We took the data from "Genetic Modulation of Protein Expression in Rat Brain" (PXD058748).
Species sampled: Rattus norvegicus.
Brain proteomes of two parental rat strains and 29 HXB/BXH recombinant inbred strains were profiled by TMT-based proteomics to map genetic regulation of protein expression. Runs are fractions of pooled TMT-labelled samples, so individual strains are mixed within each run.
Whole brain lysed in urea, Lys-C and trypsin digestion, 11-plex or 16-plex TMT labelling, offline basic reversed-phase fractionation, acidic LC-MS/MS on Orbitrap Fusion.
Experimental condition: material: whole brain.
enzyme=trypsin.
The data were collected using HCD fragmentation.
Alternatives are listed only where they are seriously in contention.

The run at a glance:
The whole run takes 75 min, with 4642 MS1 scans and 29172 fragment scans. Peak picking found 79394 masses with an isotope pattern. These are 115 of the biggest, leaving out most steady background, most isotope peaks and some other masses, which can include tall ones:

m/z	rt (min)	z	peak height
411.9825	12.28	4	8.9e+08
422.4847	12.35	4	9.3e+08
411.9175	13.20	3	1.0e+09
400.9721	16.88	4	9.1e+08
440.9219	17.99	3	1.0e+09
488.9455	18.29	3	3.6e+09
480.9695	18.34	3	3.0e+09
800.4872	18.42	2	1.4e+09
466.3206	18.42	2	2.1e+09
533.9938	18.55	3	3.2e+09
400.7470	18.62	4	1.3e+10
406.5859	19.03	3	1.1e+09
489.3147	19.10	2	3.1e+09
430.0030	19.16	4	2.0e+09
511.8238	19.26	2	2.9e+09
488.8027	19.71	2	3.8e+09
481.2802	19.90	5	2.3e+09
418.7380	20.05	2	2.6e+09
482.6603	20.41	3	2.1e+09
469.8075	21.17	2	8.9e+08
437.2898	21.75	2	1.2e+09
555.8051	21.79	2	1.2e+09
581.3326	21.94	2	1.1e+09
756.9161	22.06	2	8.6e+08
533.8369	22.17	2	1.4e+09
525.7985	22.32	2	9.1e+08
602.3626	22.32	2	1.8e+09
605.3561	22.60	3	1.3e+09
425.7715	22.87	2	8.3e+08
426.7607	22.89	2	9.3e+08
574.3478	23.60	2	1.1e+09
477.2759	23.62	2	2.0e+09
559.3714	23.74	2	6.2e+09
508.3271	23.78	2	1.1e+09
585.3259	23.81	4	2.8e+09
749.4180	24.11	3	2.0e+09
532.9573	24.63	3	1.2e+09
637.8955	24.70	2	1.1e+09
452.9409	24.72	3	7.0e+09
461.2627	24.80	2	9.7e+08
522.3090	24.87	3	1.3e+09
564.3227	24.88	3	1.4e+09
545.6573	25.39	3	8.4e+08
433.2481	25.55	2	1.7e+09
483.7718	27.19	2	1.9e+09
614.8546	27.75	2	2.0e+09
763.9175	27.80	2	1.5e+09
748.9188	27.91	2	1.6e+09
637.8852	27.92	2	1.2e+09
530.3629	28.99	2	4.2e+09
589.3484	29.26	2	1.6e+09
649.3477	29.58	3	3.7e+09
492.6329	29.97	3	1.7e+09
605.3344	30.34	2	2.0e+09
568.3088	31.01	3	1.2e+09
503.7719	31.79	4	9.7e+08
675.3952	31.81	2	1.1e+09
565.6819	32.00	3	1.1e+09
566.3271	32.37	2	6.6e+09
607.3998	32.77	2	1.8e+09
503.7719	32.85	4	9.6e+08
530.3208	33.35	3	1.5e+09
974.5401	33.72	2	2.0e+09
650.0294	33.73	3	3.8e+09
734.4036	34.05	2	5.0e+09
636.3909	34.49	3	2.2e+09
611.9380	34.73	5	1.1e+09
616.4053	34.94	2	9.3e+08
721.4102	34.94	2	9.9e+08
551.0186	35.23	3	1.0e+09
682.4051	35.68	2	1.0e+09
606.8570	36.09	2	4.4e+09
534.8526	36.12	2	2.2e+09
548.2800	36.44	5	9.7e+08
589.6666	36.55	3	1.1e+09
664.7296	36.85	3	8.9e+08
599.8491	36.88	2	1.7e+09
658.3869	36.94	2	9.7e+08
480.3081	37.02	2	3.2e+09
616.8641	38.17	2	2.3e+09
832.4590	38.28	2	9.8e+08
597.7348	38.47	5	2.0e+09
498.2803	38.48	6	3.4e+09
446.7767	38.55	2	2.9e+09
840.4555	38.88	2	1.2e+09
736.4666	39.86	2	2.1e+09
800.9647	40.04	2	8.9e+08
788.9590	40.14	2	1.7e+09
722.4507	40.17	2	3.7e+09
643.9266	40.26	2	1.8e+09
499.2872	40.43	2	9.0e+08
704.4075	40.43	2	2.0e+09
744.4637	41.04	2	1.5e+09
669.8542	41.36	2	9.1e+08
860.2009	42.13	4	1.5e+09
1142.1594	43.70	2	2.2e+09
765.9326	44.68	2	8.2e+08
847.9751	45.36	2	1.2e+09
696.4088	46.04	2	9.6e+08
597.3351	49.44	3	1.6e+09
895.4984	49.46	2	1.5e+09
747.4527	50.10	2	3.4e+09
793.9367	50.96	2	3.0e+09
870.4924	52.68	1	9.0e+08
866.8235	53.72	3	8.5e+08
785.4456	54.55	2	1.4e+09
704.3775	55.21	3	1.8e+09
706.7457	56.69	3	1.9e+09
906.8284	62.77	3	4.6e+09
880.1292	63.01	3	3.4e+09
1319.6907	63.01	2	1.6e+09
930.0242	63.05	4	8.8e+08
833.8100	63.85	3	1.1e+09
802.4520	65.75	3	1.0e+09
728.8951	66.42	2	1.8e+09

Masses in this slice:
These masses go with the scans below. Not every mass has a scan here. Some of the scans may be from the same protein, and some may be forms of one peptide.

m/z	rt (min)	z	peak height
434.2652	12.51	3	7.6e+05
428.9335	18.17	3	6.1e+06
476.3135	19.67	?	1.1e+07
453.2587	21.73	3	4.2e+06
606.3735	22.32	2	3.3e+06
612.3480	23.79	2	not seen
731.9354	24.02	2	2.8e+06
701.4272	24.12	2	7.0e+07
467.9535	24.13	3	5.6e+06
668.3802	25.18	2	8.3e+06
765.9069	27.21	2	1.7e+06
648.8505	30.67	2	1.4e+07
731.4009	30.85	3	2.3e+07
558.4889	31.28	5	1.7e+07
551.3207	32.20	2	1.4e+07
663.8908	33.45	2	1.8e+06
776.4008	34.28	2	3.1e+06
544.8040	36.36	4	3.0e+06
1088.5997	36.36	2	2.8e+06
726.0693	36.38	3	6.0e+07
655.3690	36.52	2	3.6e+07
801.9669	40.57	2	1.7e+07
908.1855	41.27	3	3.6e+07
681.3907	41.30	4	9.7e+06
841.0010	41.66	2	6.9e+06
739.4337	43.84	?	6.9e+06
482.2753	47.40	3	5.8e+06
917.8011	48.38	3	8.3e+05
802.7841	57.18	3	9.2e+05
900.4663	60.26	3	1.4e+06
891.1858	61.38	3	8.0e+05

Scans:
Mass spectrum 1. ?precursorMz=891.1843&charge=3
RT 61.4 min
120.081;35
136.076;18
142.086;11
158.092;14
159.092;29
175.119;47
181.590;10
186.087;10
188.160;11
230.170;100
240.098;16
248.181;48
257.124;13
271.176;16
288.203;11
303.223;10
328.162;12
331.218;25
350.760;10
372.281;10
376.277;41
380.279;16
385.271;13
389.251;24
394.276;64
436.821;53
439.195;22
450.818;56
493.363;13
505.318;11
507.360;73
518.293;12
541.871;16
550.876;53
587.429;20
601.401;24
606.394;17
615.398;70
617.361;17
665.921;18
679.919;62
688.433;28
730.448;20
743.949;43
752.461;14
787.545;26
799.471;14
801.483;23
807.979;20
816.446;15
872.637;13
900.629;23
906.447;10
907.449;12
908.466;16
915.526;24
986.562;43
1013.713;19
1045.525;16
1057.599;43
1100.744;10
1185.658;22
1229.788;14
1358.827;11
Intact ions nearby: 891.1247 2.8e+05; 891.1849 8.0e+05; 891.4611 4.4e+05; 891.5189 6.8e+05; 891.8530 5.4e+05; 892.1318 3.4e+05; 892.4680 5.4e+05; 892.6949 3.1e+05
Matched peaks: 158.09 [y1-NH3] | 175.12 [y1] | 186.09 [internal AN] | 230.17 [intact tag] | 257.12 [internal QQ] | 271.18 [y2-NH3] | 288.20 [y2] | 328.16 [internal QQA] | 350.76 [b2²⁺] | 385.27 [b3-H2O²⁺] | 389.25 [y3] | 394.28 [b3²⁺] | 450.82 [b4²⁺] | 507.36 [b5²⁺] | 518.29 [y4] | 541.87 [b6-H2O²⁺] | 550.88 [b6²⁺] | 587.43 [b1] | 606.39 [b7-H2O²⁺] | 615.40 [b7²⁺] | 617.36 [y5] | 679.92 [b8²⁺] | 730.45 [y6] | 743.95 [b9²⁺] | 787.55 [b3] | 799.47 [b10-NH3²⁺] | 801.48 [y7] | 807.98 [b10²⁺] | 872.64 [a4] | 900.63 [b4] | 915.53 [y8] | 986.56 [y9] | 1013.71 [b5] | 1057.60 [y10] | 1100.74 [b6] | 1185.66 [y11] | 1229.79 [b7] | 1358.83 [b8]
ID: (tmt)-K(tmt)LSLLSEEQQAANALVETIR [99%]
From: RCG23015, isoform CRA_a (rCG_23015, A6KRC4)

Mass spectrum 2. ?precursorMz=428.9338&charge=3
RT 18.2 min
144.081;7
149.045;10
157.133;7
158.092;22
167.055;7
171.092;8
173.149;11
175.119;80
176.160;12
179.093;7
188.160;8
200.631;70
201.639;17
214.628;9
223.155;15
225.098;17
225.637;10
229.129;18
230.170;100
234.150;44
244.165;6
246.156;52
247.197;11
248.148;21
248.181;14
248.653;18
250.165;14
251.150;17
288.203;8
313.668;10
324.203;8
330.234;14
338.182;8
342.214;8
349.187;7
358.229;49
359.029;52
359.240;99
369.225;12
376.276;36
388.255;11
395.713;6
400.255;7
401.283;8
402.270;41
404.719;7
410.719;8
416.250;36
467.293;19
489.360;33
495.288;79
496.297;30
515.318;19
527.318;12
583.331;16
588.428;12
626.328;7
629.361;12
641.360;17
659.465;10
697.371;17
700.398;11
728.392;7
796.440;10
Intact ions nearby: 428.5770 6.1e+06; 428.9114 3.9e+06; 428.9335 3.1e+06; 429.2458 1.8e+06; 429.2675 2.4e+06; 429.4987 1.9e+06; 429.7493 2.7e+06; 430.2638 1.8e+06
Matched peaks: 230.17 [intact tag] | 248.15 [b2²⁺] | 313.67 [b3²⁺] | 330.23 [y4²⁺] | 349.19 [b4²⁺] | 358.23 [b1] | 376.28 [y1] | 467.29 [a2] | 489.36 [y2] | 495.29 [b2] | 588.43 [y3] | 626.33 [b3] | 659.47 [y4] | 697.37 [b4] | 796.44 [b5]
ID: (tmt)-QHMAVLK(tmt) [99%]
From: Chimaerin (Chn3, A0ABK0KWI1)

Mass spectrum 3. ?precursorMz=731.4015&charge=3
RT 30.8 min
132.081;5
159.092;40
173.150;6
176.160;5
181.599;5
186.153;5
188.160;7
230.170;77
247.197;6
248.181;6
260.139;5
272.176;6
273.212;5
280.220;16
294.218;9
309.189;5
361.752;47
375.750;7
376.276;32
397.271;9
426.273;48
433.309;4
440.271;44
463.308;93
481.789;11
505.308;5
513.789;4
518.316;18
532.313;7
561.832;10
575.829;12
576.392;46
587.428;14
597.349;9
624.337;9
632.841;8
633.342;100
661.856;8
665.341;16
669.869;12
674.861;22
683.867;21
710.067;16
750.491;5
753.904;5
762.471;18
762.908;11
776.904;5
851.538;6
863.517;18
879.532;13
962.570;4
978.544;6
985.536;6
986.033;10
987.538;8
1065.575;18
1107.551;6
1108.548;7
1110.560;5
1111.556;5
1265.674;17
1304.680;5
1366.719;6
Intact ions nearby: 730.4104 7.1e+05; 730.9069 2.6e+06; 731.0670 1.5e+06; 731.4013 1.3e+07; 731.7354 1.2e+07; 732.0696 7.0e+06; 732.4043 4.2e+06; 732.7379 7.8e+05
Matched peaks: 159.09 [W immonium] | 230.17 [intact tag] | 294.22 [b1²⁺] | 375.75 [b2²⁺] | 376.28 [y1] | 440.27 [b3²⁺] | 463.31 [y2] | 513.79 [b4²⁺] | 576.39 [y3] | 587.43 [b1] | 665.34 [b7²⁺] | 710.07 [prec-CH4SO³⁺] | 750.49 [b2] | 762.47 [y4] | 851.54 [a3] | 863.52 [y5] | 879.53 [b3] | 962.57 [b4-CH4SO] | 978.54 [y6] | 1065.58 [y7] | 1265.67 [b7-CH4SO] | 1366.72 [b8-CH4SO]
ID: (tmt)-K(tmt)YEM(ox)TSDTWISK(tmt) [99%]
From: Inactive dipeptidyl peptidase 10 (Dpp10, Q6Q629)

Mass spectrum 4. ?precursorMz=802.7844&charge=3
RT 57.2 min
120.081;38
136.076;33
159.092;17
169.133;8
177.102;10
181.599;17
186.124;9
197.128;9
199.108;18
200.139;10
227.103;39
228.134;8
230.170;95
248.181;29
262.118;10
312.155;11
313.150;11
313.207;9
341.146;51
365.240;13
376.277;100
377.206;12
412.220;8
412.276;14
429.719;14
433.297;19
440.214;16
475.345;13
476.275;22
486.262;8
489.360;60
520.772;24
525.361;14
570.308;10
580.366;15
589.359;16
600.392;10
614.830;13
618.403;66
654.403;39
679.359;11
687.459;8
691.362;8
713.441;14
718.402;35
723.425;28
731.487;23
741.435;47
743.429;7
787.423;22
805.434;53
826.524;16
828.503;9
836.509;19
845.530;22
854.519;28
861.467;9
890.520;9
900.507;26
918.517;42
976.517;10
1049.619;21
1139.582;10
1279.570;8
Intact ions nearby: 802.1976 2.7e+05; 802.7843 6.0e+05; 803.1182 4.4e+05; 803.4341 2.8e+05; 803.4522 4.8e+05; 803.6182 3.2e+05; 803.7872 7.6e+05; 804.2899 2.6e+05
Matched peaks: 120.08 [F immonium] | 199.11 [internal PE-CO] | 200.14 [internal NI-CO] | 227.10 [internal PE] | 228.13 [internal NI] | 230.17 [intact tag] | 262.12 [internal FN] | 341.15 [internal PEN] | 376.28 [y1] | 377.21 [b1] | 412.28 [b2-CH4SO] | 440.21 [internal PENV] | 476.28 [b2] | 489.36 [y2] | 525.36 [b3-CH4SO] | 589.36 [b3] | 600.39 [y3-H2O] | 618.40 [y3] | 654.40 [b4-CH4SO] | 718.40 [b4] | 731.49 [y4] | 741.44 [b5-CH4SO] | 787.42 [b5-H2O] | 805.43 [b5] | 828.50 [y5-NH3] | 845.53 [y5] | 854.52 [b6-CH4SO] | 890.52 [a6] | 900.51 [b6-H2O] | 918.52 [b6] | 1049.62 [y7]
ID: (tmt)-M(ox)VLESLPENVGFNIEIK(tmt) [99%]
From: Glycerophosphocholine phosphodiesterase GPCPD1 (Gpcpd1, Q80VJ4)

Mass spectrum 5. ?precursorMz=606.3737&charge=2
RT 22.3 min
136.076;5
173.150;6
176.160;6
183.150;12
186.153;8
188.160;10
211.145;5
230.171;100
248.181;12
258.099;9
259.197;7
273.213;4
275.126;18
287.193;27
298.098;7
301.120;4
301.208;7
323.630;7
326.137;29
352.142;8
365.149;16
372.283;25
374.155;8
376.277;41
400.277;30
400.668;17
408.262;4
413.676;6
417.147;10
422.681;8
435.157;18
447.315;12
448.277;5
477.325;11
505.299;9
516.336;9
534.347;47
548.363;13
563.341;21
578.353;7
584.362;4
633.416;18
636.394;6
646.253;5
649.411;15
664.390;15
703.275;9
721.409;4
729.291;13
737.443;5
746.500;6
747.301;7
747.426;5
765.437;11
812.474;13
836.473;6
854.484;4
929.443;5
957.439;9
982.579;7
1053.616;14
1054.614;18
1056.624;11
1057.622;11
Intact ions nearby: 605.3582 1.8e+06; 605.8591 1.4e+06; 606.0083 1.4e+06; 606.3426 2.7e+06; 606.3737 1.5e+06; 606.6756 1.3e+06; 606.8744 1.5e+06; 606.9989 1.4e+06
Matched peaks: 136.08 [Y immonium] | 230.17 [intact tag] | 259.20 [a1] | 287.19 [b1] | 372.28 [a2] | 376.28 [y1] | 400.28 [b2] | 447.32 [y2] | 548.36 [y3] | 563.34 [b3] | 636.39 [a4] | 649.41 [y4] | 664.39 [b4] | 737.44 [a5] | 747.43 [b5-H2O] | 765.44 [b5] | 812.47 [y5] | 836.47 [b6]
ID: (tmt)-GLYTTAK(tmt) [99%]
From: SAGA-associated factor 29 (Sgf29, P0C606)

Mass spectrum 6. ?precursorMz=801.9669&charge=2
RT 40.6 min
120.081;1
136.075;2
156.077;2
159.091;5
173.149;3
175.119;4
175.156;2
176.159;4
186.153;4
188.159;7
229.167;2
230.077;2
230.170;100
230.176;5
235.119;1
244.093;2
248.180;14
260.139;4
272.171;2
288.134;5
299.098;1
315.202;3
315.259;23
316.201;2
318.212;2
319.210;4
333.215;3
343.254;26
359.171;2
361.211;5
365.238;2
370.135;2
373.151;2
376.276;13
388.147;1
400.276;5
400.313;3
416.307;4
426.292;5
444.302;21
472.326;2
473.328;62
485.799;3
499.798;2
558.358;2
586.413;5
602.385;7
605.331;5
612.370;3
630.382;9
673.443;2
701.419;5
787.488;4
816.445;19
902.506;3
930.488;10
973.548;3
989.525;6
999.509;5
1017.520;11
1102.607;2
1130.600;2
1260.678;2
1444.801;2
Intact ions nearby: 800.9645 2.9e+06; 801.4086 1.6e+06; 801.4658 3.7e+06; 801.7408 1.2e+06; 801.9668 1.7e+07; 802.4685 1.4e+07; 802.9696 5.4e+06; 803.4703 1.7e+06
Matched peaks: 159.09 [W immonium] | 230.08 [internal DN] | 230.17 [intact tag] | 260.14 [internal TW-CO] | 288.13 [internal TW] | 315.26 [a1] | 343.25 [b1] | 359.17 [internal TWA] | 373.15 [internal WAD] | 376.28 [y1] | 388.15 [internal ADNS] | 416.31 [a2] | 426.29 [b2-H2O] | 444.30 [b2] | 473.33 [y2] | 586.41 [y3] | 602.39 [a3] | 612.37 [b3-H2O] | 630.38 [b3] | 673.44 [y4] | 701.42 [b4] | 787.49 [y5] | 816.45 [b5] | 902.51 [y6] | 930.49 [b6] | 973.55 [y7] | 989.53 [a7] | 999.51 [b7-H2O] | 1017.52 [b7] | 1102.61 [a8] | 1130.60 [b8] | 1260.68 [y9]
ID: (tmt)-ITWADNSLPK(tmt) [99%]
From: Neogenin (Neo1, P97603)

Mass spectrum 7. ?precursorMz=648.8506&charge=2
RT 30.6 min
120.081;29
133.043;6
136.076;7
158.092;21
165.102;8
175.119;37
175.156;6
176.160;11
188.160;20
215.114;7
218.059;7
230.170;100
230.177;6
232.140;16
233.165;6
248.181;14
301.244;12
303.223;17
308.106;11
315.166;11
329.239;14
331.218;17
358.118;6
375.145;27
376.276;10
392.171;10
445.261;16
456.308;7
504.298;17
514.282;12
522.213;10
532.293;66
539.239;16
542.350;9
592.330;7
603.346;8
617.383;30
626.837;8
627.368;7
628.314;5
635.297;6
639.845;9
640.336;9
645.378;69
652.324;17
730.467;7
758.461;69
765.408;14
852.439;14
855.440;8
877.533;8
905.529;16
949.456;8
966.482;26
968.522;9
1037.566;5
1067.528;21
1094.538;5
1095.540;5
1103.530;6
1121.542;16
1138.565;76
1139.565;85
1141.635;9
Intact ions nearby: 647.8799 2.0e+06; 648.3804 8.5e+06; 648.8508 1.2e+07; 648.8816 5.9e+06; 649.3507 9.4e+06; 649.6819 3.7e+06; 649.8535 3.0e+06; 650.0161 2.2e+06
Matched peaks: 120.08 [F immonium] | 133.04 [C(cam) immonium] | 158.09 [y1-NH3] | 175.12 [y1] | 215.11 [y2-NH3] | 218.06 [internal C(cam)G] | 230.17 [intact tag] | 232.14 [y2] | 303.22 [a1] | 308.11 [internal FC(cam)] | 315.17 [internal NSI] | 331.22 [b1] | 375.15 [y3-NH3] | 392.17 [y3] | 445.26 [b2] | 504.30 [a3] | 514.28 [b3-H2O] | 522.21 [y4-NH3] | 532.29 [b3] | 539.24 [y4] | 617.38 [a4] | 627.37 [b4-H2O] | 635.30 [y5-NH3] | 639.85 [prec-H2O²⁺] | 640.34 [prec-NH3²⁺] | 645.38 [b4] | 652.32 [y5] | 730.47 [a5] | 758.46 [b5] | 765.41 [y6] | 852.44 [y7] | 877.53 [a6] | 905.53 [b6] | 949.46 [y8-NH3] | 966.48 [y8]
ID: (tmt)-TNSILFC(cam)GR [99%]
From: Serpin family B member 9 (Serpinb9, A0A8I6A0T8)

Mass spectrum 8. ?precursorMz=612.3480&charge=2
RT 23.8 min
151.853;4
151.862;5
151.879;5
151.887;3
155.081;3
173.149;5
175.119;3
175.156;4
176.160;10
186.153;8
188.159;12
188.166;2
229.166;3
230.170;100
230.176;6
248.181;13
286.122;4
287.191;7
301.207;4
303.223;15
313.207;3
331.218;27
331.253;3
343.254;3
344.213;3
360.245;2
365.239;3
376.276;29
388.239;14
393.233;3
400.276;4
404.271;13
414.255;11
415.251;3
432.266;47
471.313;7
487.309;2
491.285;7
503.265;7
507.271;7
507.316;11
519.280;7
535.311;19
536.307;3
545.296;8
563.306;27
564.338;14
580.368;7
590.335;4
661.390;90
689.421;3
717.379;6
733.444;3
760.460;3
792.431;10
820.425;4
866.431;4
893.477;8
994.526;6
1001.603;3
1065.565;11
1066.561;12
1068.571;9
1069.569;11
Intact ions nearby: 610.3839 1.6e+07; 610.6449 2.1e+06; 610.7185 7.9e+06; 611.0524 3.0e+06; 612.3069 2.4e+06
Matched peaks: 155.08 [internal PG] | 230.17 [intact tag] | 286.12 [internal MPG] | 303.22 [a1] | 331.22 [b1] | 376.28 [y1] | 404.27 [a2] | 414.26 [b2-H2O] | 432.27 [b2] | 507.32 [y2] | 535.31 [a3] | 545.30 [b3-H2O] | 563.31 [b3] | 564.34 [y3] | 661.39 [y4] | 717.38 [b5] | 792.43 [y5] | 893.48 [y6]
ID: (tmt)-TTMPGMK(tmt) [99%]
From: Aminopeptidase-like 1 (Npepl1, A0A8I5Y6D5)

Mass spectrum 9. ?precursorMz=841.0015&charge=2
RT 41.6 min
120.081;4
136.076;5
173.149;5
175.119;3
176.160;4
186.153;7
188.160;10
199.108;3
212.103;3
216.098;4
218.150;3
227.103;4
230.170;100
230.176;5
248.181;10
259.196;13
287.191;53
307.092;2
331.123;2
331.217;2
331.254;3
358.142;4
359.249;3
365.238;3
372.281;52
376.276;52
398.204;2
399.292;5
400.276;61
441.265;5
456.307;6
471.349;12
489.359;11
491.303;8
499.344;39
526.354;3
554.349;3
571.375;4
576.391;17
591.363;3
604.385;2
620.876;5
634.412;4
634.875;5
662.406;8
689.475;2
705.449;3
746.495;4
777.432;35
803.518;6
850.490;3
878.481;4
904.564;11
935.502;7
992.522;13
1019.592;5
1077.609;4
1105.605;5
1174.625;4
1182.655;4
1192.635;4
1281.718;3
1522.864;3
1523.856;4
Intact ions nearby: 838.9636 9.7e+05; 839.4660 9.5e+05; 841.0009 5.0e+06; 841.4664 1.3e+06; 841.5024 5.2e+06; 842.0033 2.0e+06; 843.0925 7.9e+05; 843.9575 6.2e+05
Matched peaks: 136.08 [Y immonium] | 216.10 [internal TGG] | 230.17 [intact tag] | 259.20 [a1] | 287.19 [b1] | 331.12 [internal DTGG] | 359.25 [y1-NH3] | 372.28 [a2] | 376.28 [y1] | 400.28 [b2] | 471.35 [a3] | 489.36 [y2] | 499.34 [b3] | 576.39 [y3] | 634.41 [a4] | 662.41 [b4] | 689.48 [y4] | 746.50 [y5] | 777.43 [b5] | 803.52 [y6] | 850.49 [a6] | 878.48 [b6] | 904.56 [y7] | 935.50 [b7] | 992.52 [b8] | 1019.59 [y8] | 1077.61 [a9] | 1105.61 [b9] | 1174.63 [b10-H2O] | 1182.66 [y9] | 1192.64 [b10] | 1281.72 [y10]
ID: (tmt)-GIVYDTGGLSIK(tmt) [99%]
From: Aminopeptidase-like 1 (Npepl1, A0A8I5Y6D5)

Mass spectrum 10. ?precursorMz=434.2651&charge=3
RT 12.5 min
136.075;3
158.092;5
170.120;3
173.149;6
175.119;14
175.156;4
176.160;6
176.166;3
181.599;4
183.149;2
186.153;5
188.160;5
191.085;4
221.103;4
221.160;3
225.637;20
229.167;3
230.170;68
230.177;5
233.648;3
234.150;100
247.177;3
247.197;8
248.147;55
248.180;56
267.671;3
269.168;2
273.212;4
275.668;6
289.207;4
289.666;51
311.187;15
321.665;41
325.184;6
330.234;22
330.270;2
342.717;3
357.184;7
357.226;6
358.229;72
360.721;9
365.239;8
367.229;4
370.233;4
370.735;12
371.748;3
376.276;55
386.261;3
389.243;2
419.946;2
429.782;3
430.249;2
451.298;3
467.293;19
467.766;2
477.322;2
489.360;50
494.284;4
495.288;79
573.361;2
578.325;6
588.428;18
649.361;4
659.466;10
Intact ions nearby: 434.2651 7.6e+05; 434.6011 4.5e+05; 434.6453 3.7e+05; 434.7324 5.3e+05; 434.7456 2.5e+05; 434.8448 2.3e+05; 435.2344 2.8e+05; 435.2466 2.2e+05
Compared with scan 2, the neutral mass is about 15.99 Da heavier. The peaks in common include scan 2's b1, b2, b2²⁺, y1, y2, y3, y4 and y4²⁺. Moved by the same mass, divided by the ion's charge: scan 2's b3²⁺ to 321.67, b4²⁺ to 357.18.
Matched peaks: 230.17 [intact tag] | 248.15 [b2²⁺] | 321.67 [b3²⁺] | 330.23 [y4²⁺] | 357.18 [b4²⁺] | 358.23 [b1] | 376.28 [y1] | 467.29 [a2] | 489.36 [y2] | 495.29 [b2] | 578.33 [b3-CH4SO] | 588.43 [y3] | 649.36 [b4-CH4SO] | 659.47 [y4]
ID: (tmt)-QHM(ox)AVLK(tmt) [99%]
From: Chimaerin (Chn3, A0ABK0KWI1)

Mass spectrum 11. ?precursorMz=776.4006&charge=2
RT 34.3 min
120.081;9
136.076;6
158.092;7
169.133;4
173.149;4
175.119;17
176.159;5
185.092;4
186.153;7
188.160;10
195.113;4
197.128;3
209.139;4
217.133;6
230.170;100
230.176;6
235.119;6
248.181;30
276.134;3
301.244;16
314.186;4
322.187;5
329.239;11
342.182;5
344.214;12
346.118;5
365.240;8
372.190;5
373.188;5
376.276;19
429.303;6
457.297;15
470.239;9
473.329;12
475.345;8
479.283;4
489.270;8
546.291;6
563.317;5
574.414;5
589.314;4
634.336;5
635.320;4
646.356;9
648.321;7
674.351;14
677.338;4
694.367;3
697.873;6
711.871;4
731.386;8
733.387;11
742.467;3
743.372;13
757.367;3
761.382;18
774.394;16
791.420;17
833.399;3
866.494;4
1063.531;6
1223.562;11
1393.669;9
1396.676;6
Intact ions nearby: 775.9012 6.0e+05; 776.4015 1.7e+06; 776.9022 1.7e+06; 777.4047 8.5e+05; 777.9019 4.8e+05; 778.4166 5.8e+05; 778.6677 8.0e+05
Matched peaks: 120.08 [F immonium] | 158.09 [y1-NH3] | 175.12 [y1] | 230.17 [intact tag] | 301.24 [a1] | 322.19 [y2] | 329.24 [b1] | 342.18 [internal PPF] | 346.12 [internal C(cam)GQ] | 373.19 [internal PFQ] | 470.24 [internal PPFQ] | 489.27 [b2] | 546.29 [b3] | 646.36 [a4] | 674.35 [b4] | 677.34 [y5-NH3] | 694.37 [y5] | 733.39 [a5] | 743.37 [b5-H2O] | 761.38 [b5] | 774.39 [y6-NH3] | 791.42 [y6] | 1063.53 [y9] | 1223.56 [y10]
ID: (tmt)-VC(cam)GQSPPFQFR [99%]
From: Calcium-binding and coiled-coil domain-containing protein 1 (Calcoco1, Q66HR5)

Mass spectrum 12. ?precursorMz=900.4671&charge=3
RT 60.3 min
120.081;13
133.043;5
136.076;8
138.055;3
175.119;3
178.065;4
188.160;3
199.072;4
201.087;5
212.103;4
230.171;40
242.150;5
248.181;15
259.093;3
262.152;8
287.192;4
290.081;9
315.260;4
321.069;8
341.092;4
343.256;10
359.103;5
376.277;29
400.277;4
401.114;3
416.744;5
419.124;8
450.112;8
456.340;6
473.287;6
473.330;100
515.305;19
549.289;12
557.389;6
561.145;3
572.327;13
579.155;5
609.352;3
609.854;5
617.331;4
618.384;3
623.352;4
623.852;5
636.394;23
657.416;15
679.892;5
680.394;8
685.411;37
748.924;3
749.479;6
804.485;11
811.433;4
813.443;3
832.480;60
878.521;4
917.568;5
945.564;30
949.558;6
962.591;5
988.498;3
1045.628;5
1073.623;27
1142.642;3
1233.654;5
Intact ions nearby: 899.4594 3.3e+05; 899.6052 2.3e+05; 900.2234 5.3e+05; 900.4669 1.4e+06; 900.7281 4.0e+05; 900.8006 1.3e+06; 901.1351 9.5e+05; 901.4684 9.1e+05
Matched peaks: 120.08 [F immonium] | 133.04 [C(cam) immonium] | 136.08 [Y immonium] | 201.09 [internal AE] | 230.17 [intact tag] | 242.15 [internal LQ] | 259.09 [internal EE] | 290.08 [internal C(cam)E] | 315.26 [a1] | 321.07 [internal C(cam)C(cam)] | 343.26 [b1] | 376.28 [y1] | 400.28 [b2] | 401.11 [internal C(cam)EE-H2O] | 419.12 [internal C(cam)EE] | 450.11 [internal C(cam)C(cam)E] | 473.33 [y2] | 515.31 [b3] | 572.33 [b4] | 579.16 [internal C(cam)C(cam)EE] | 618.38 [y3-H2O] | 636.39 [y3] | 657.42 [a5] | 685.41 [b5] | 749.48 [y4] | 804.49 [a6] | 832.48 [b6] | 878.52 [y5] | 917.57 [a7] | 945.56 [b7] | 949.56 [y6] | 1045.63 [a8] | 1073.62 [b8] | 1233.65 [b9]
ID: (tmt)-LGDGLFLQC(cam)C(cam)EEVAELYPK(tmt) [99%]
From: Isocitrate dehydrogenase [NAD] subunit beta, mitochondrial (Idh3B, Q68FX0)

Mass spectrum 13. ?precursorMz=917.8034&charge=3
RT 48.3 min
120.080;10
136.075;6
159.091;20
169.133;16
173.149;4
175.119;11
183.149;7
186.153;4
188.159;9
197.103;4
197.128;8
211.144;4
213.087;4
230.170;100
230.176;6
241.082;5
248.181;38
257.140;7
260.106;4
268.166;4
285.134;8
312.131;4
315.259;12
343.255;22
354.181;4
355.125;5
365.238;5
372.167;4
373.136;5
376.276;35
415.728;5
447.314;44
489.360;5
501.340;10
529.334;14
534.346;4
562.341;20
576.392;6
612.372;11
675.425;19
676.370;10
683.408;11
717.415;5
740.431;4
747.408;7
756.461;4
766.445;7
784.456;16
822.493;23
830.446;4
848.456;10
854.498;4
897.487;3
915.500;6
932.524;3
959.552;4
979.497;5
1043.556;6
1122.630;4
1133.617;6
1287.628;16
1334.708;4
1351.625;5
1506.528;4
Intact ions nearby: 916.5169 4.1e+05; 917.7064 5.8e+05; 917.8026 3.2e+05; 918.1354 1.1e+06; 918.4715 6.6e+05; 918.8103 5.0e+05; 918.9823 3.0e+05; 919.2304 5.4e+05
Matched peaks: 120.08 [F immonium] | 159.09 [W immonium] | 169.13 [internal PV-CO] | 197.13 [internal PV] | 213.09 [internal DP] | 230.17 [intact tag] | 257.14 [internal HF-CO] | 260.11 [internal MQ] | 268.17 [internal PVA] | 285.13 [internal HF] | 312.13 [internal SSH] | 315.26 [a1] | 343.26 [b1] | 355.13 [internal QED-H2O] | 372.17 [internal SHF] | 373.14 [internal QED] | 376.28 [y1] | 447.31 [y2] | 501.34 [a2] | 529.33 [b2] | 562.34 [y3] | 612.37 [b3-CH4SO] | 675.43 [y4] | 676.37 [b3] | 683.41 [b4-CH4SO] | 747.41 [b4] | 784.46 [b5-CH4SO] | 822.49 [y5] | 830.45 [b5-H2O] | 848.46 [b5] | 915.50 [b6-CH4SO] | 959.55 [y6] | 979.50 [b6] | 1043.56 [b7-CH4SO] | 1133.62 [y8] | 1287.63 [b9-CH4SO] | 1351.63 [b9]
ID: (tmt)-LWM(ox)ATMQEDPVASSHFIDAK(tmt) [99%]
From: Glutathione S-transferase omega-1 (Gsto1, Q9Z339)

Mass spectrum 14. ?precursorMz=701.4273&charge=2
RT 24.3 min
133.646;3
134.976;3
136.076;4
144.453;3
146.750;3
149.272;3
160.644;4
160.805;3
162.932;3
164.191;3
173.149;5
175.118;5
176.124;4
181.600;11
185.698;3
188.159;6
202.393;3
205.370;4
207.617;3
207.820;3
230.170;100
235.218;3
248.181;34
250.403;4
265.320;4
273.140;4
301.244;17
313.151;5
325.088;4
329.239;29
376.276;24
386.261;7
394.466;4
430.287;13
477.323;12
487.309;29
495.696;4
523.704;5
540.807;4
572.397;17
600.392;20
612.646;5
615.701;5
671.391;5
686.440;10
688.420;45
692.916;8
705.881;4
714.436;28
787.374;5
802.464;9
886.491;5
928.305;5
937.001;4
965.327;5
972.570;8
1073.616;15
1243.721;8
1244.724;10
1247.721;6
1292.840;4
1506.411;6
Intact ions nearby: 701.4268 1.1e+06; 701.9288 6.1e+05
Matched peaks: 230.17 [intact tag] | 301.24 [a1] | 313.15 [internal PNT] | 329.24 [b1] | 376.28 [y1] | 430.29 [b2] | 477.32 [y2] | 487.31 [b3] | 572.40 [a4] | 600.39 [b4] | 671.39 [y4-NH3] | 686.44 [a5] | 688.42 [y4] | 692.92 [prec-NH3²⁺] | 714.44 [b5] | 802.46 [y5] | 972.57 [y7] | 1073.62 [y8]
ID: (tmt)-VTGLNPNTK(tmt) [99%]
From: Contactin-2 (Cntn2, G3V758)

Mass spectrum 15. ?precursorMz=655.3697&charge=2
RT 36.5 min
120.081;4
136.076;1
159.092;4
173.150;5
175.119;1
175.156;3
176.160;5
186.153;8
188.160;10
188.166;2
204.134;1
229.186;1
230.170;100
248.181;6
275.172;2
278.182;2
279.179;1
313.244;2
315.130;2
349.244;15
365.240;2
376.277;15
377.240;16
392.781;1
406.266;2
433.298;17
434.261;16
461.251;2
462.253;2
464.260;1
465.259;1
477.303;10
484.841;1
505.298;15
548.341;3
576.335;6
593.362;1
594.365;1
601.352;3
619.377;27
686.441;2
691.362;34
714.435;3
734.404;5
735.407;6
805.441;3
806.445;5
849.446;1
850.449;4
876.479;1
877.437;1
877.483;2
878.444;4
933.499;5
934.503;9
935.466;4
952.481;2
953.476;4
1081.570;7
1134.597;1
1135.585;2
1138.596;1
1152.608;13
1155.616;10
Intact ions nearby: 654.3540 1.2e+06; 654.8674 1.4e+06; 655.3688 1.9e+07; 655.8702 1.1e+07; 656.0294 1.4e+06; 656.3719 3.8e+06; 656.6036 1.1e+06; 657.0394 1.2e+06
Matched peaks: 120.08 [F immonium] | 159.09 [W immonium] | 230.17 [intact tag] | 315.13 [internal GAAD] | 349.24 [a1] | 376.28 [y1] | 377.24 [b1] | 406.27 [a2] | 433.30 [y2] | 434.26 [b2] | 477.30 [a3] | 505.30 [b3] | 548.34 [a4] | 576.34 [b4] | 619.38 [y3] | 691.36 [b5] | 734.40 [y4] | 805.44 [y5] | 849.45 [a6] | 876.48 [y6] | 877.44 [b6] | 933.50 [y7]
ID: (tmt)-FGAADWGK(tmt) [99%]
From: Tetraspanin (Tspan8, O55158)

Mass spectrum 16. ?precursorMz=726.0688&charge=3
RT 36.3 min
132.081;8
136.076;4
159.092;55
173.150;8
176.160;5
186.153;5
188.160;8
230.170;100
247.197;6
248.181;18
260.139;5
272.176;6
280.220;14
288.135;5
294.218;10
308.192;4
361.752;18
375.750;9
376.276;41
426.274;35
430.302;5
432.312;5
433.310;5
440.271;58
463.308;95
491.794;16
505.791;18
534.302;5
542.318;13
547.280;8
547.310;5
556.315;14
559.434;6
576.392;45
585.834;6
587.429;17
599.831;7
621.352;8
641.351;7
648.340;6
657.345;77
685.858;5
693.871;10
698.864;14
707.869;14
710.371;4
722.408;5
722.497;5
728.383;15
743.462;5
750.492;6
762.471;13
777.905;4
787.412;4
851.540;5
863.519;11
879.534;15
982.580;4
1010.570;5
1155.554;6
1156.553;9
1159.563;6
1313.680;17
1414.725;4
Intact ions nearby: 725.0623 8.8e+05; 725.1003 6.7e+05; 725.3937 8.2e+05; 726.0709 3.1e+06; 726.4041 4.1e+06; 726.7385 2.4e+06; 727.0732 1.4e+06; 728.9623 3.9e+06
Against scan 3, this peptide measures about 16.00 Da lighter. Recurring here: that scan's b2²⁺, b3, b3²⁺, y1, y2, y3, y4 and y5. Moved by the same mass, divided by the ion's charge: scan 3's b4²⁺ to 505.79, b7²⁺ to 657.35.
Matched peaks: 136.08 [Y immonium] | 159.09 [W immonium] | 230.17 [intact tag] | 260.14 [internal TW-CO] | 288.14 [internal TW] | 294.22 [b1²⁺] | 375.75 [b2²⁺] | 376.28 [y1] | 440.27 [b3²⁺] | 463.31 [y2] | 505.79 [b4²⁺] | 547.31 [b5-H2O²⁺] | 556.32 [b5²⁺] | 559.43 [a1] | 576.39 [y3] | 587.43 [b1] | 599.83 [b6²⁺] | 648.34 [b7-H2O²⁺] | 657.35 [b7²⁺] | 698.86 [b8-H2O²⁺] | 707.87 [b8²⁺] | 722.50 [a2] | 750.49 [b2] | 762.47 [y4] | 851.54 [a3] | 863.52 [y5] | 879.53 [b3] | 982.58 [a4] | 1010.57 [b4] | 1313.68 [b7] | 1414.73 [b8]
ID: (tmt)-K(tmt)YEMTSDTWISK(tmt) [99%]
From: Inactive dipeptidyl peptidase 10 (Dpp10, Q6Q629)

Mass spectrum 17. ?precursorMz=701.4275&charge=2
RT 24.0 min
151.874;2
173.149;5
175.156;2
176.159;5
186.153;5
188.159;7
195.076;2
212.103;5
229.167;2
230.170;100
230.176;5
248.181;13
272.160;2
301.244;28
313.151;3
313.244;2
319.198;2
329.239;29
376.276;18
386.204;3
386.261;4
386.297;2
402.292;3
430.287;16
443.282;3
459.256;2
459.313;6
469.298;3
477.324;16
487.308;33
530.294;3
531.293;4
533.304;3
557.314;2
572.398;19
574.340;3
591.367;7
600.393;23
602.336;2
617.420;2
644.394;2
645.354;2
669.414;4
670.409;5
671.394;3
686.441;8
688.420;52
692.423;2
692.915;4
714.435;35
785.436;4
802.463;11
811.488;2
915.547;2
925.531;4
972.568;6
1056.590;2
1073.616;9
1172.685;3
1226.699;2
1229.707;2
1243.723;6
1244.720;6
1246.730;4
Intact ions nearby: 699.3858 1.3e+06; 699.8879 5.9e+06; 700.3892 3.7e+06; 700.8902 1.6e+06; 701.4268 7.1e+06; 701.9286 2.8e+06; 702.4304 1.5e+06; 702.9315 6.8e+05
The same precursor as scan 14 and at about the same time. The peaks in common include scan 14's b4, b5, y1, y2, y4, y5, y7 and y8.
Matched peaks: 212.10 [internal NP] | 230.17 [intact tag] | 272.16 [internal TGL] | 301.24 [a1] | 313.15 [internal PNT] | 329.24 [b1] | 376.28 [y1] | 386.20 [internal TGLN] | 402.29 [a2] | 430.29 [b2] | 459.31 [a3] | 469.30 [b3-H2O] | 477.32 [y2] | 487.31 [b3] | 572.40 [a4] | 574.34 [y3-NH3] | 591.37 [y3] | 600.39 [b4] | 670.41 [y4-H2O] | 671.39 [y4-NH3] | 686.44 [a5] | 688.42 [y4] | 692.42 [prec-H2O²⁺] | 692.92 [prec-NH3²⁺] | 714.44 [b5] | 785.44 [y5-NH3] | 802.46 [y5] | 811.49 [b6] | 915.55 [y6] | 925.53 [b7] | 972.57 [y7] | 1056.59 [y8-NH3] | 1073.62 [y8]
ID: (tmt)-VTGLNPNTK(tmt) [99%]
From: Contactin-2 (Cntn2, G3V758)

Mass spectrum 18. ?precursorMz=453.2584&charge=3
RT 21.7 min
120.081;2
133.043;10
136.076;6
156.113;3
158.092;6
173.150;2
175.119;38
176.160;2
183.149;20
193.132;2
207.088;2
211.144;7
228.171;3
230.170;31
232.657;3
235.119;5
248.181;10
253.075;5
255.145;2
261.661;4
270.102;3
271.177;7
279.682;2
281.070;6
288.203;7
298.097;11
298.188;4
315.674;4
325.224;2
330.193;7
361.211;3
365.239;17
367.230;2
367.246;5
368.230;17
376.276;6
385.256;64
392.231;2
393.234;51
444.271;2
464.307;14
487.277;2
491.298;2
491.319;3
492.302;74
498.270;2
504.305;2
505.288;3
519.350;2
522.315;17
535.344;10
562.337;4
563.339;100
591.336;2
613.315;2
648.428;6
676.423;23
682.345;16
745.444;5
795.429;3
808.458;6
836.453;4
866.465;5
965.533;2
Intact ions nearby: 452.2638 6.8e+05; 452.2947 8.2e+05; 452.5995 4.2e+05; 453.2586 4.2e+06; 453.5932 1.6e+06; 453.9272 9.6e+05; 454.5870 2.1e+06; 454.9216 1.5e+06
Matched peaks: 133.04 [C(cam) immonium] | 136.08 [Y immonium] | 158.09 [y1-NH3] | 175.12 [y1] | 183.15 [internal PL-CO] | 193.13 [y3²⁺] | 211.14 [internal PL] | 230.17 [intact tag] | 235.12 [internal HP] | 261.66 [y4²⁺] | 270.10 [internal C(cam)H-CO] | 271.18 [y2-NH3] | 288.20 [y2] | 298.10 [internal C(cam)H] | 365.24 [a1] | 367.25 [y3-H2O] | 368.23 [y3-NH3] | 385.26 [y3] | 393.23 [b1] | 464.31 [a2] | 492.30 [b2] | 504.31 [y4-H2O] | 505.29 [y4-NH3] | 522.32 [y4] | 535.34 [a3] | 563.34 [b3] | 648.43 [a4] | 676.42 [b4] | 682.35 [y5] | 795.43 [y6] | 808.46 [a5] | 836.45 [b5] | 866.47 [y7] | 965.53 [y8]
ID: (tmt)-YVAIC(cam)HPLR [80%]; alternatively (tmt)-YVAIC(cam)HPIR [20%]
These differ only by I and L, which have the same mass.
From: Olfactory receptor (Or6b6, D3ZNV1) (or a close relative)

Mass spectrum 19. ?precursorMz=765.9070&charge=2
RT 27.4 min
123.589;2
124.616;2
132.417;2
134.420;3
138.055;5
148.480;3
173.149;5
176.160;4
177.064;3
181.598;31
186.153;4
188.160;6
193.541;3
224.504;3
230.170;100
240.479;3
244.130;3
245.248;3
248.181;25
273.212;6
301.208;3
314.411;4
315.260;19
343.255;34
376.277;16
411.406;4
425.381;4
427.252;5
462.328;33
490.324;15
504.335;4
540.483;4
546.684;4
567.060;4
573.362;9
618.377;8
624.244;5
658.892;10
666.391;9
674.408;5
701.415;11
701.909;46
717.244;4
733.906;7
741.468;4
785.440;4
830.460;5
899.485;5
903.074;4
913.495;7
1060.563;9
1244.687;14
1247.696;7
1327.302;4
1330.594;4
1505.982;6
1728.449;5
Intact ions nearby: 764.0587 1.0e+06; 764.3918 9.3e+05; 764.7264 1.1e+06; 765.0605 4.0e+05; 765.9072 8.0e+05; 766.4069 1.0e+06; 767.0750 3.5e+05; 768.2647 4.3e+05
Matched peaks: 230.17 [intact tag] | 315.26 [a1] | 343.26 [b1] | 376.28 [y1] | 462.33 [a2] | 490.32 [b2] | 504.34 [y2] | 573.36 [b3-CH4SO] | 618.38 [y3] | 701.42 [y4-CH4SO] | 733.91 [prec-CH4SO²⁺] | 830.46 [y5-CH4SO]
ID: (tmt)-LFM(ox)EM(ox)NQK(tmt) [65%]
From: Serine/threonine-protein phosphatase 2A 56 kDa regulatory subunit (Ppp2r5d, A0A8I6A6K6), if the peptide is right

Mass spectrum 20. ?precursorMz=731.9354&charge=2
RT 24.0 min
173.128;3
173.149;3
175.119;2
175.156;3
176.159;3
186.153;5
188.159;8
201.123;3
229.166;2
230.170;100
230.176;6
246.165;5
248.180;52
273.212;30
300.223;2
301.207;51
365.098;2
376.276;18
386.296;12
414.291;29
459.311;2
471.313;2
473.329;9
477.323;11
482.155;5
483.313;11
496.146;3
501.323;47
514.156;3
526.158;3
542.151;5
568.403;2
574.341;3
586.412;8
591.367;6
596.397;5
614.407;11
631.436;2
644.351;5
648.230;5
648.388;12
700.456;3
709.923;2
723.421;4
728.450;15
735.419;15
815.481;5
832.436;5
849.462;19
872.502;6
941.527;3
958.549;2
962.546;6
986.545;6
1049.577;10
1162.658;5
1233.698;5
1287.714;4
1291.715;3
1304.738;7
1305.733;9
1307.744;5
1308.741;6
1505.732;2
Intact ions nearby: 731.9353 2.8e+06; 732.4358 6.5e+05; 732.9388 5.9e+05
Matched peaks: 173.13 [internal LS-CO] | 201.12 [internal LS] | 230.17 [intact tag] | 273.21 [a1] | 301.21 [b1] | 376.28 [y1] | 386.30 [a2] | 414.29 [b2] | 459.31 [y2-H2O] | 473.33 [a3] | 477.32 [y2] | 483.31 [b3-H2O] | 501.32 [b3] | 574.34 [y3-NH3] | 586.41 [a4] | 591.37 [y3] | 596.40 [b4-H2O] | 614.41 [b4] | 648.39 [y4] | 700.46 [a5] | 723.42 [prec-NH3²⁺] | 728.45 [b5] | 735.42 [y5] | 815.48 [b6] | 832.44 [y6-NH3] | 849.46 [y6] | 872.50 [b7] | 958.55 [a8] | 962.55 [y7] | 986.55 [b8] | 1049.58 [y8] | 1162.66 [y9]
ID: (tmt)-ALSINSGNTK(tmt) [99%]
From: Electroneutral sodium bicarbonate exchanger 1 (Slc4a8, Q6RVG2)

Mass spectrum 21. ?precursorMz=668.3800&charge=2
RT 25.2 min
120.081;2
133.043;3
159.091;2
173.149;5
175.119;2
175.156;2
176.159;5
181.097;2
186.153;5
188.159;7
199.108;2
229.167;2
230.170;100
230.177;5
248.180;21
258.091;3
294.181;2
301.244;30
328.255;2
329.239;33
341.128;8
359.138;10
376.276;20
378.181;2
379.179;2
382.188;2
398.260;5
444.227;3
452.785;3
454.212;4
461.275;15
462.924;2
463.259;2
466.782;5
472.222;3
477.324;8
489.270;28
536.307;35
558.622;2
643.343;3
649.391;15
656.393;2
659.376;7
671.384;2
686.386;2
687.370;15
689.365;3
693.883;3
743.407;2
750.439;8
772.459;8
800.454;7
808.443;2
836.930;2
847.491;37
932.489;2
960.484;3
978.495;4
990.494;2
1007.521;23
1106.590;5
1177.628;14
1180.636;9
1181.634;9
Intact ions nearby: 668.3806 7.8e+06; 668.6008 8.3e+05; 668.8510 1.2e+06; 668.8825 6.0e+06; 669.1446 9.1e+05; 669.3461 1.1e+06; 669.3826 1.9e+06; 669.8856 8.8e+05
Matched peaks: 133.04 [C(cam) immonium] | 181.10 [internal PT-H2O] | 199.11 [internal PT] | 230.17 [intact tag] | 258.09 [internal C(cam)P] | 301.24 [a1] | 329.24 [b1] | 341.13 [internal C(cam)PT-H2O] | 359.14 [internal C(cam)PT] | 376.28 [y1] | 461.28 [a2] | 472.22 [internal C(cam)PTI] | 489.27 [b2] | 536.31 [y2] | 649.39 [y3] | 659.38 [prec-H2O²⁺] | 687.37 [b4] | 750.44 [y4] | 772.46 [a5] | 800.45 [b5] | 847.49 [y5] | 932.49 [a6] | 960.48 [b6] | 990.49 [y6-NH3] | 1007.52 [y6]
ID: (tmt)-VC(cam)PTIC(cam)K(tmt) [99%]
From: Insulin receptor (Insr, P15127)

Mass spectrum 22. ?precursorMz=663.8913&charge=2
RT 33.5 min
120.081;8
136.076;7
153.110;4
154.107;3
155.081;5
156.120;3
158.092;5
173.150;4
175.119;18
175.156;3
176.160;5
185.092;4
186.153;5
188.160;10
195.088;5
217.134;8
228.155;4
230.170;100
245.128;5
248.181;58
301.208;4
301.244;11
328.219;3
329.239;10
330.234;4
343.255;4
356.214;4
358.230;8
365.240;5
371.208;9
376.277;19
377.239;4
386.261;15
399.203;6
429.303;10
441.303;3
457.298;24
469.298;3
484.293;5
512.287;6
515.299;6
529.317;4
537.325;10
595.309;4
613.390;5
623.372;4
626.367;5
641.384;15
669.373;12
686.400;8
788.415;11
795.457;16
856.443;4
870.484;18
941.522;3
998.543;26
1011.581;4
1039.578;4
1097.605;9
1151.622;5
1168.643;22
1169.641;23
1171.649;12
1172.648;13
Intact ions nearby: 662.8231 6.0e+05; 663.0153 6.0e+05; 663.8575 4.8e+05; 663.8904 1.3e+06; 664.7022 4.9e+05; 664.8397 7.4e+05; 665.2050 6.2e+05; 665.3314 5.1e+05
Matched peaks: 120.08 [F immonium] | 158.09 [y1-NH3] | 175.12 [y1] | 230.17 [intact tag] | 301.24 [a1] | 329.24 [b1] | 386.26 [b2] | 399.20 [internal PGPF] | 429.30 [a3] | 457.30 [b3] | 512.29 [internal PGPFL] | 515.30 [y4-NH3] | 613.39 [a5] | 623.37 [b5-H2O] | 641.38 [b5] | 669.37 [y6-NH3] | 686.40 [y6] | 795.46 [b7] | 870.48 [y8] | 941.52 [y9] | 998.54 [y10] | 1011.58 [a9] | 1039.58 [b9]
ID: (tmt)-VGAPSPGPFLR [99%]
From: WW and C2 domain containing 1 (Wwc1, A0ABK0L144)

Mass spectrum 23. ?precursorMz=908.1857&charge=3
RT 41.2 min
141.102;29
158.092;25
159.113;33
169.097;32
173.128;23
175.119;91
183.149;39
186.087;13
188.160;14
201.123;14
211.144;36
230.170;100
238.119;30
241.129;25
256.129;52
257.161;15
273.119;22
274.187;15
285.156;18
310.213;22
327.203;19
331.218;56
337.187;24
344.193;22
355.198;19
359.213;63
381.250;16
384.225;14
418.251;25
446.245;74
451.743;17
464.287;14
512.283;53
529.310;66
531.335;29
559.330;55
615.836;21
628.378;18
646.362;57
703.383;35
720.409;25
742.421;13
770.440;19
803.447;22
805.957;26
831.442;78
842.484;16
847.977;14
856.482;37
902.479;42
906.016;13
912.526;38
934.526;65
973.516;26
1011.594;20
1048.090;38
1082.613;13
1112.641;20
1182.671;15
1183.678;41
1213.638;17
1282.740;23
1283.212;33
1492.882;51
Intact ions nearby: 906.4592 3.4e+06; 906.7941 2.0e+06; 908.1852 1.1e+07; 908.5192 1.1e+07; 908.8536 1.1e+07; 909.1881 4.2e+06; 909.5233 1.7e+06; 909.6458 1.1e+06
Matched peaks: 141.10 [internal PA-CO] | 158.09 [y1-NH3] | 169.10 [internal PA] | 173.13 [internal SL-CO] | 175.12 [y1] | 183.15 [internal PL-CO] | 186.09 [internal GQ] | 201.12 [internal SL] | 211.14 [internal PL] | 230.17 [intact tag] | 238.12 [internal PAS-H2O] | 256.13 [internal PAS] | 257.16 [y2-NH3] | 273.12 [internal SGQ] | 274.19 [y2] | 285.16 [internal GLN] | 310.21 [internal PLV] | 327.20 [internal LNV] | 331.22 [a1] | 344.19 [y3-NH3] | 355.20 [internal VPAS] | 359.21 [b1] | 381.25 [internal PLVA] | 384.23 [internal VGLN] | 418.25 [a2] | 446.25 [b2] | 512.28 [y5-NH3] | 529.31 [y5] | 531.34 [a3] | 559.33 [b3] | 615.84 [b10²⁺] | 628.38 [y6] | 646.36 [b4] | 703.38 [b5] | 742.42 [y7] | 770.44 [b13²⁺] | 803.45 [a6] | 805.96 [b14²⁺] | 831.44 [b6] | 856.48 [b15²⁺] | 902.48 [b7] | 906.02 [b16²⁺] | 912.53 [y9] | 934.53 [b17²⁺] | 973.52 [b8] | 1011.59 [y10] | 1048.09 [b19²⁺] | 1082.61 [y22²⁺] | 1112.64 [y11] | 1182.67 [y24²⁺] | 1183.68 [y12] | 1213.64 [b10-NH3] | 1282.74 [y13] | 1492.88 [y15]
ID: (tmt)-ESLSGQAATRPLVATVGLNVPASVR [99%]
From: Cytochrome b-c1 complex subunit Rieske, mitochondrial (Uqcrfs1, P20788)

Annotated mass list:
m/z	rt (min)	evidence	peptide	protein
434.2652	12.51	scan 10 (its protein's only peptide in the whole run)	(tmt)-QHM(ox)AVLK(tmt)	Chn3 (rests on one peptide)
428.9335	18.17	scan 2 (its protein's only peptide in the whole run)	(tmt)-QHMAVLK(tmt)	Chn3 (rests on one peptide)
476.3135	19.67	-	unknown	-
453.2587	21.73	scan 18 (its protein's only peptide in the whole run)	(tmt)-YVAIC(cam)HPLR (I or L uncertain)	Or6b6 (or a close relative) (rests on one peptide)
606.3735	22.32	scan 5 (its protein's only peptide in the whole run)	(tmt)-GLYTTAK(tmt)	Sgf29 (rests on one peptide)
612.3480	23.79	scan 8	(tmt)-TTMPGMK(tmt)	Npepl1
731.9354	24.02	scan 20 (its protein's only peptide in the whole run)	(tmt)-ALSINSGNTK(tmt)	Slc4a8 (rests on one peptide)
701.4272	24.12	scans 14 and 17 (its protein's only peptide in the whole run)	(tmt)-VTGLNPNTK(tmt)	Cntn2 (rests on one peptide)
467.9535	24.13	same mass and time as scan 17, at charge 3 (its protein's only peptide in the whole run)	(tmt)-VTGLNPNTK(tmt)	Cntn2 (rests on one peptide)
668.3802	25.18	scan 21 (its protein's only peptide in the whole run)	(tmt)-VC(cam)PTIC(cam)K(tmt)	Insr (rests on one peptide)
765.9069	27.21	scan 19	(tmt)-LFM(ox)EM(ox)NQK(tmt) (uncertain)	Ppp2r5d, if the peptide is right
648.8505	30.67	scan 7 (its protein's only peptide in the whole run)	(tmt)-TNSILFC(cam)GR	Serpinb9 (rests on one peptide)
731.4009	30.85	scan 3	(tmt)-K(tmt)YEM(ox)TSDTWISK(tmt)	Dpp10
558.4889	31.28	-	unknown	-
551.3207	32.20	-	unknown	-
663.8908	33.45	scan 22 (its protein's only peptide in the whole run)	(tmt)-VGAPSPGPFLR	Wwc1 (rests on one peptide)
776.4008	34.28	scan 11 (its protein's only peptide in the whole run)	(tmt)-VC(cam)GQSPPFQFR	Calcoco1 (rests on one peptide)
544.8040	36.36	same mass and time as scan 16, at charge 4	(tmt)-K(tmt)YEMTSDTWISK(tmt)	Dpp10
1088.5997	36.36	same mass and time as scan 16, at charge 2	(tmt)-K(tmt)YEMTSDTWISK(tmt)	Dpp10
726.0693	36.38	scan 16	(tmt)-K(tmt)YEMTSDTWISK(tmt)	Dpp10
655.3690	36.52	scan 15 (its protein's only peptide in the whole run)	(tmt)-FGAADWGK(tmt)	Tspan8 (rests on one peptide)
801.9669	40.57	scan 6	(tmt)-ITWADNSLPK(tmt)	Neo1
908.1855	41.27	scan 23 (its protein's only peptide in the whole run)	(tmt)-ESLSGQAATRPLVATVGLNVPASVR	Uqcrfs1 (rests on one peptide)
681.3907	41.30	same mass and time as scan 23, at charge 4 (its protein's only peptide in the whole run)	(tmt)-ESLSGQAATRPLVATVGLNVPASVR	Uqcrfs1 (rests on one peptide)
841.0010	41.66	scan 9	(tmt)-GIVYDTGGLSIK(tmt)	Npepl1
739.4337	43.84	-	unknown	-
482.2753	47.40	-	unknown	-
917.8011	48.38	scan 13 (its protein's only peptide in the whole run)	(tmt)-LWM(ox)ATMQEDPVASSHFIDAK(tmt)	Gsto1 (rests on one peptide)
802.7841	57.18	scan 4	(tmt)-M(ox)VLESLPENVGFNIEIK(tmt)	Gpcpd1
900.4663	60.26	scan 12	(tmt)-LGDGLFLQC(cam)C(cam)EEVAELYPK(tmt)	Idh3B
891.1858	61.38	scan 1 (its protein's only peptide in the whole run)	(tmt)-K(tmt)LSLLSEEQQAANALVETIR	RCG23015, isoform CRA_a (A6KRC4) (rests on one peptide)

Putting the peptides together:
- Scans 8 and 9: 2 peptides of Aminopeptidase-like 1 (Npepl1, A0A8I5Y6D5). These scans cover residues 261-272 and 275-281 of its 566 residues.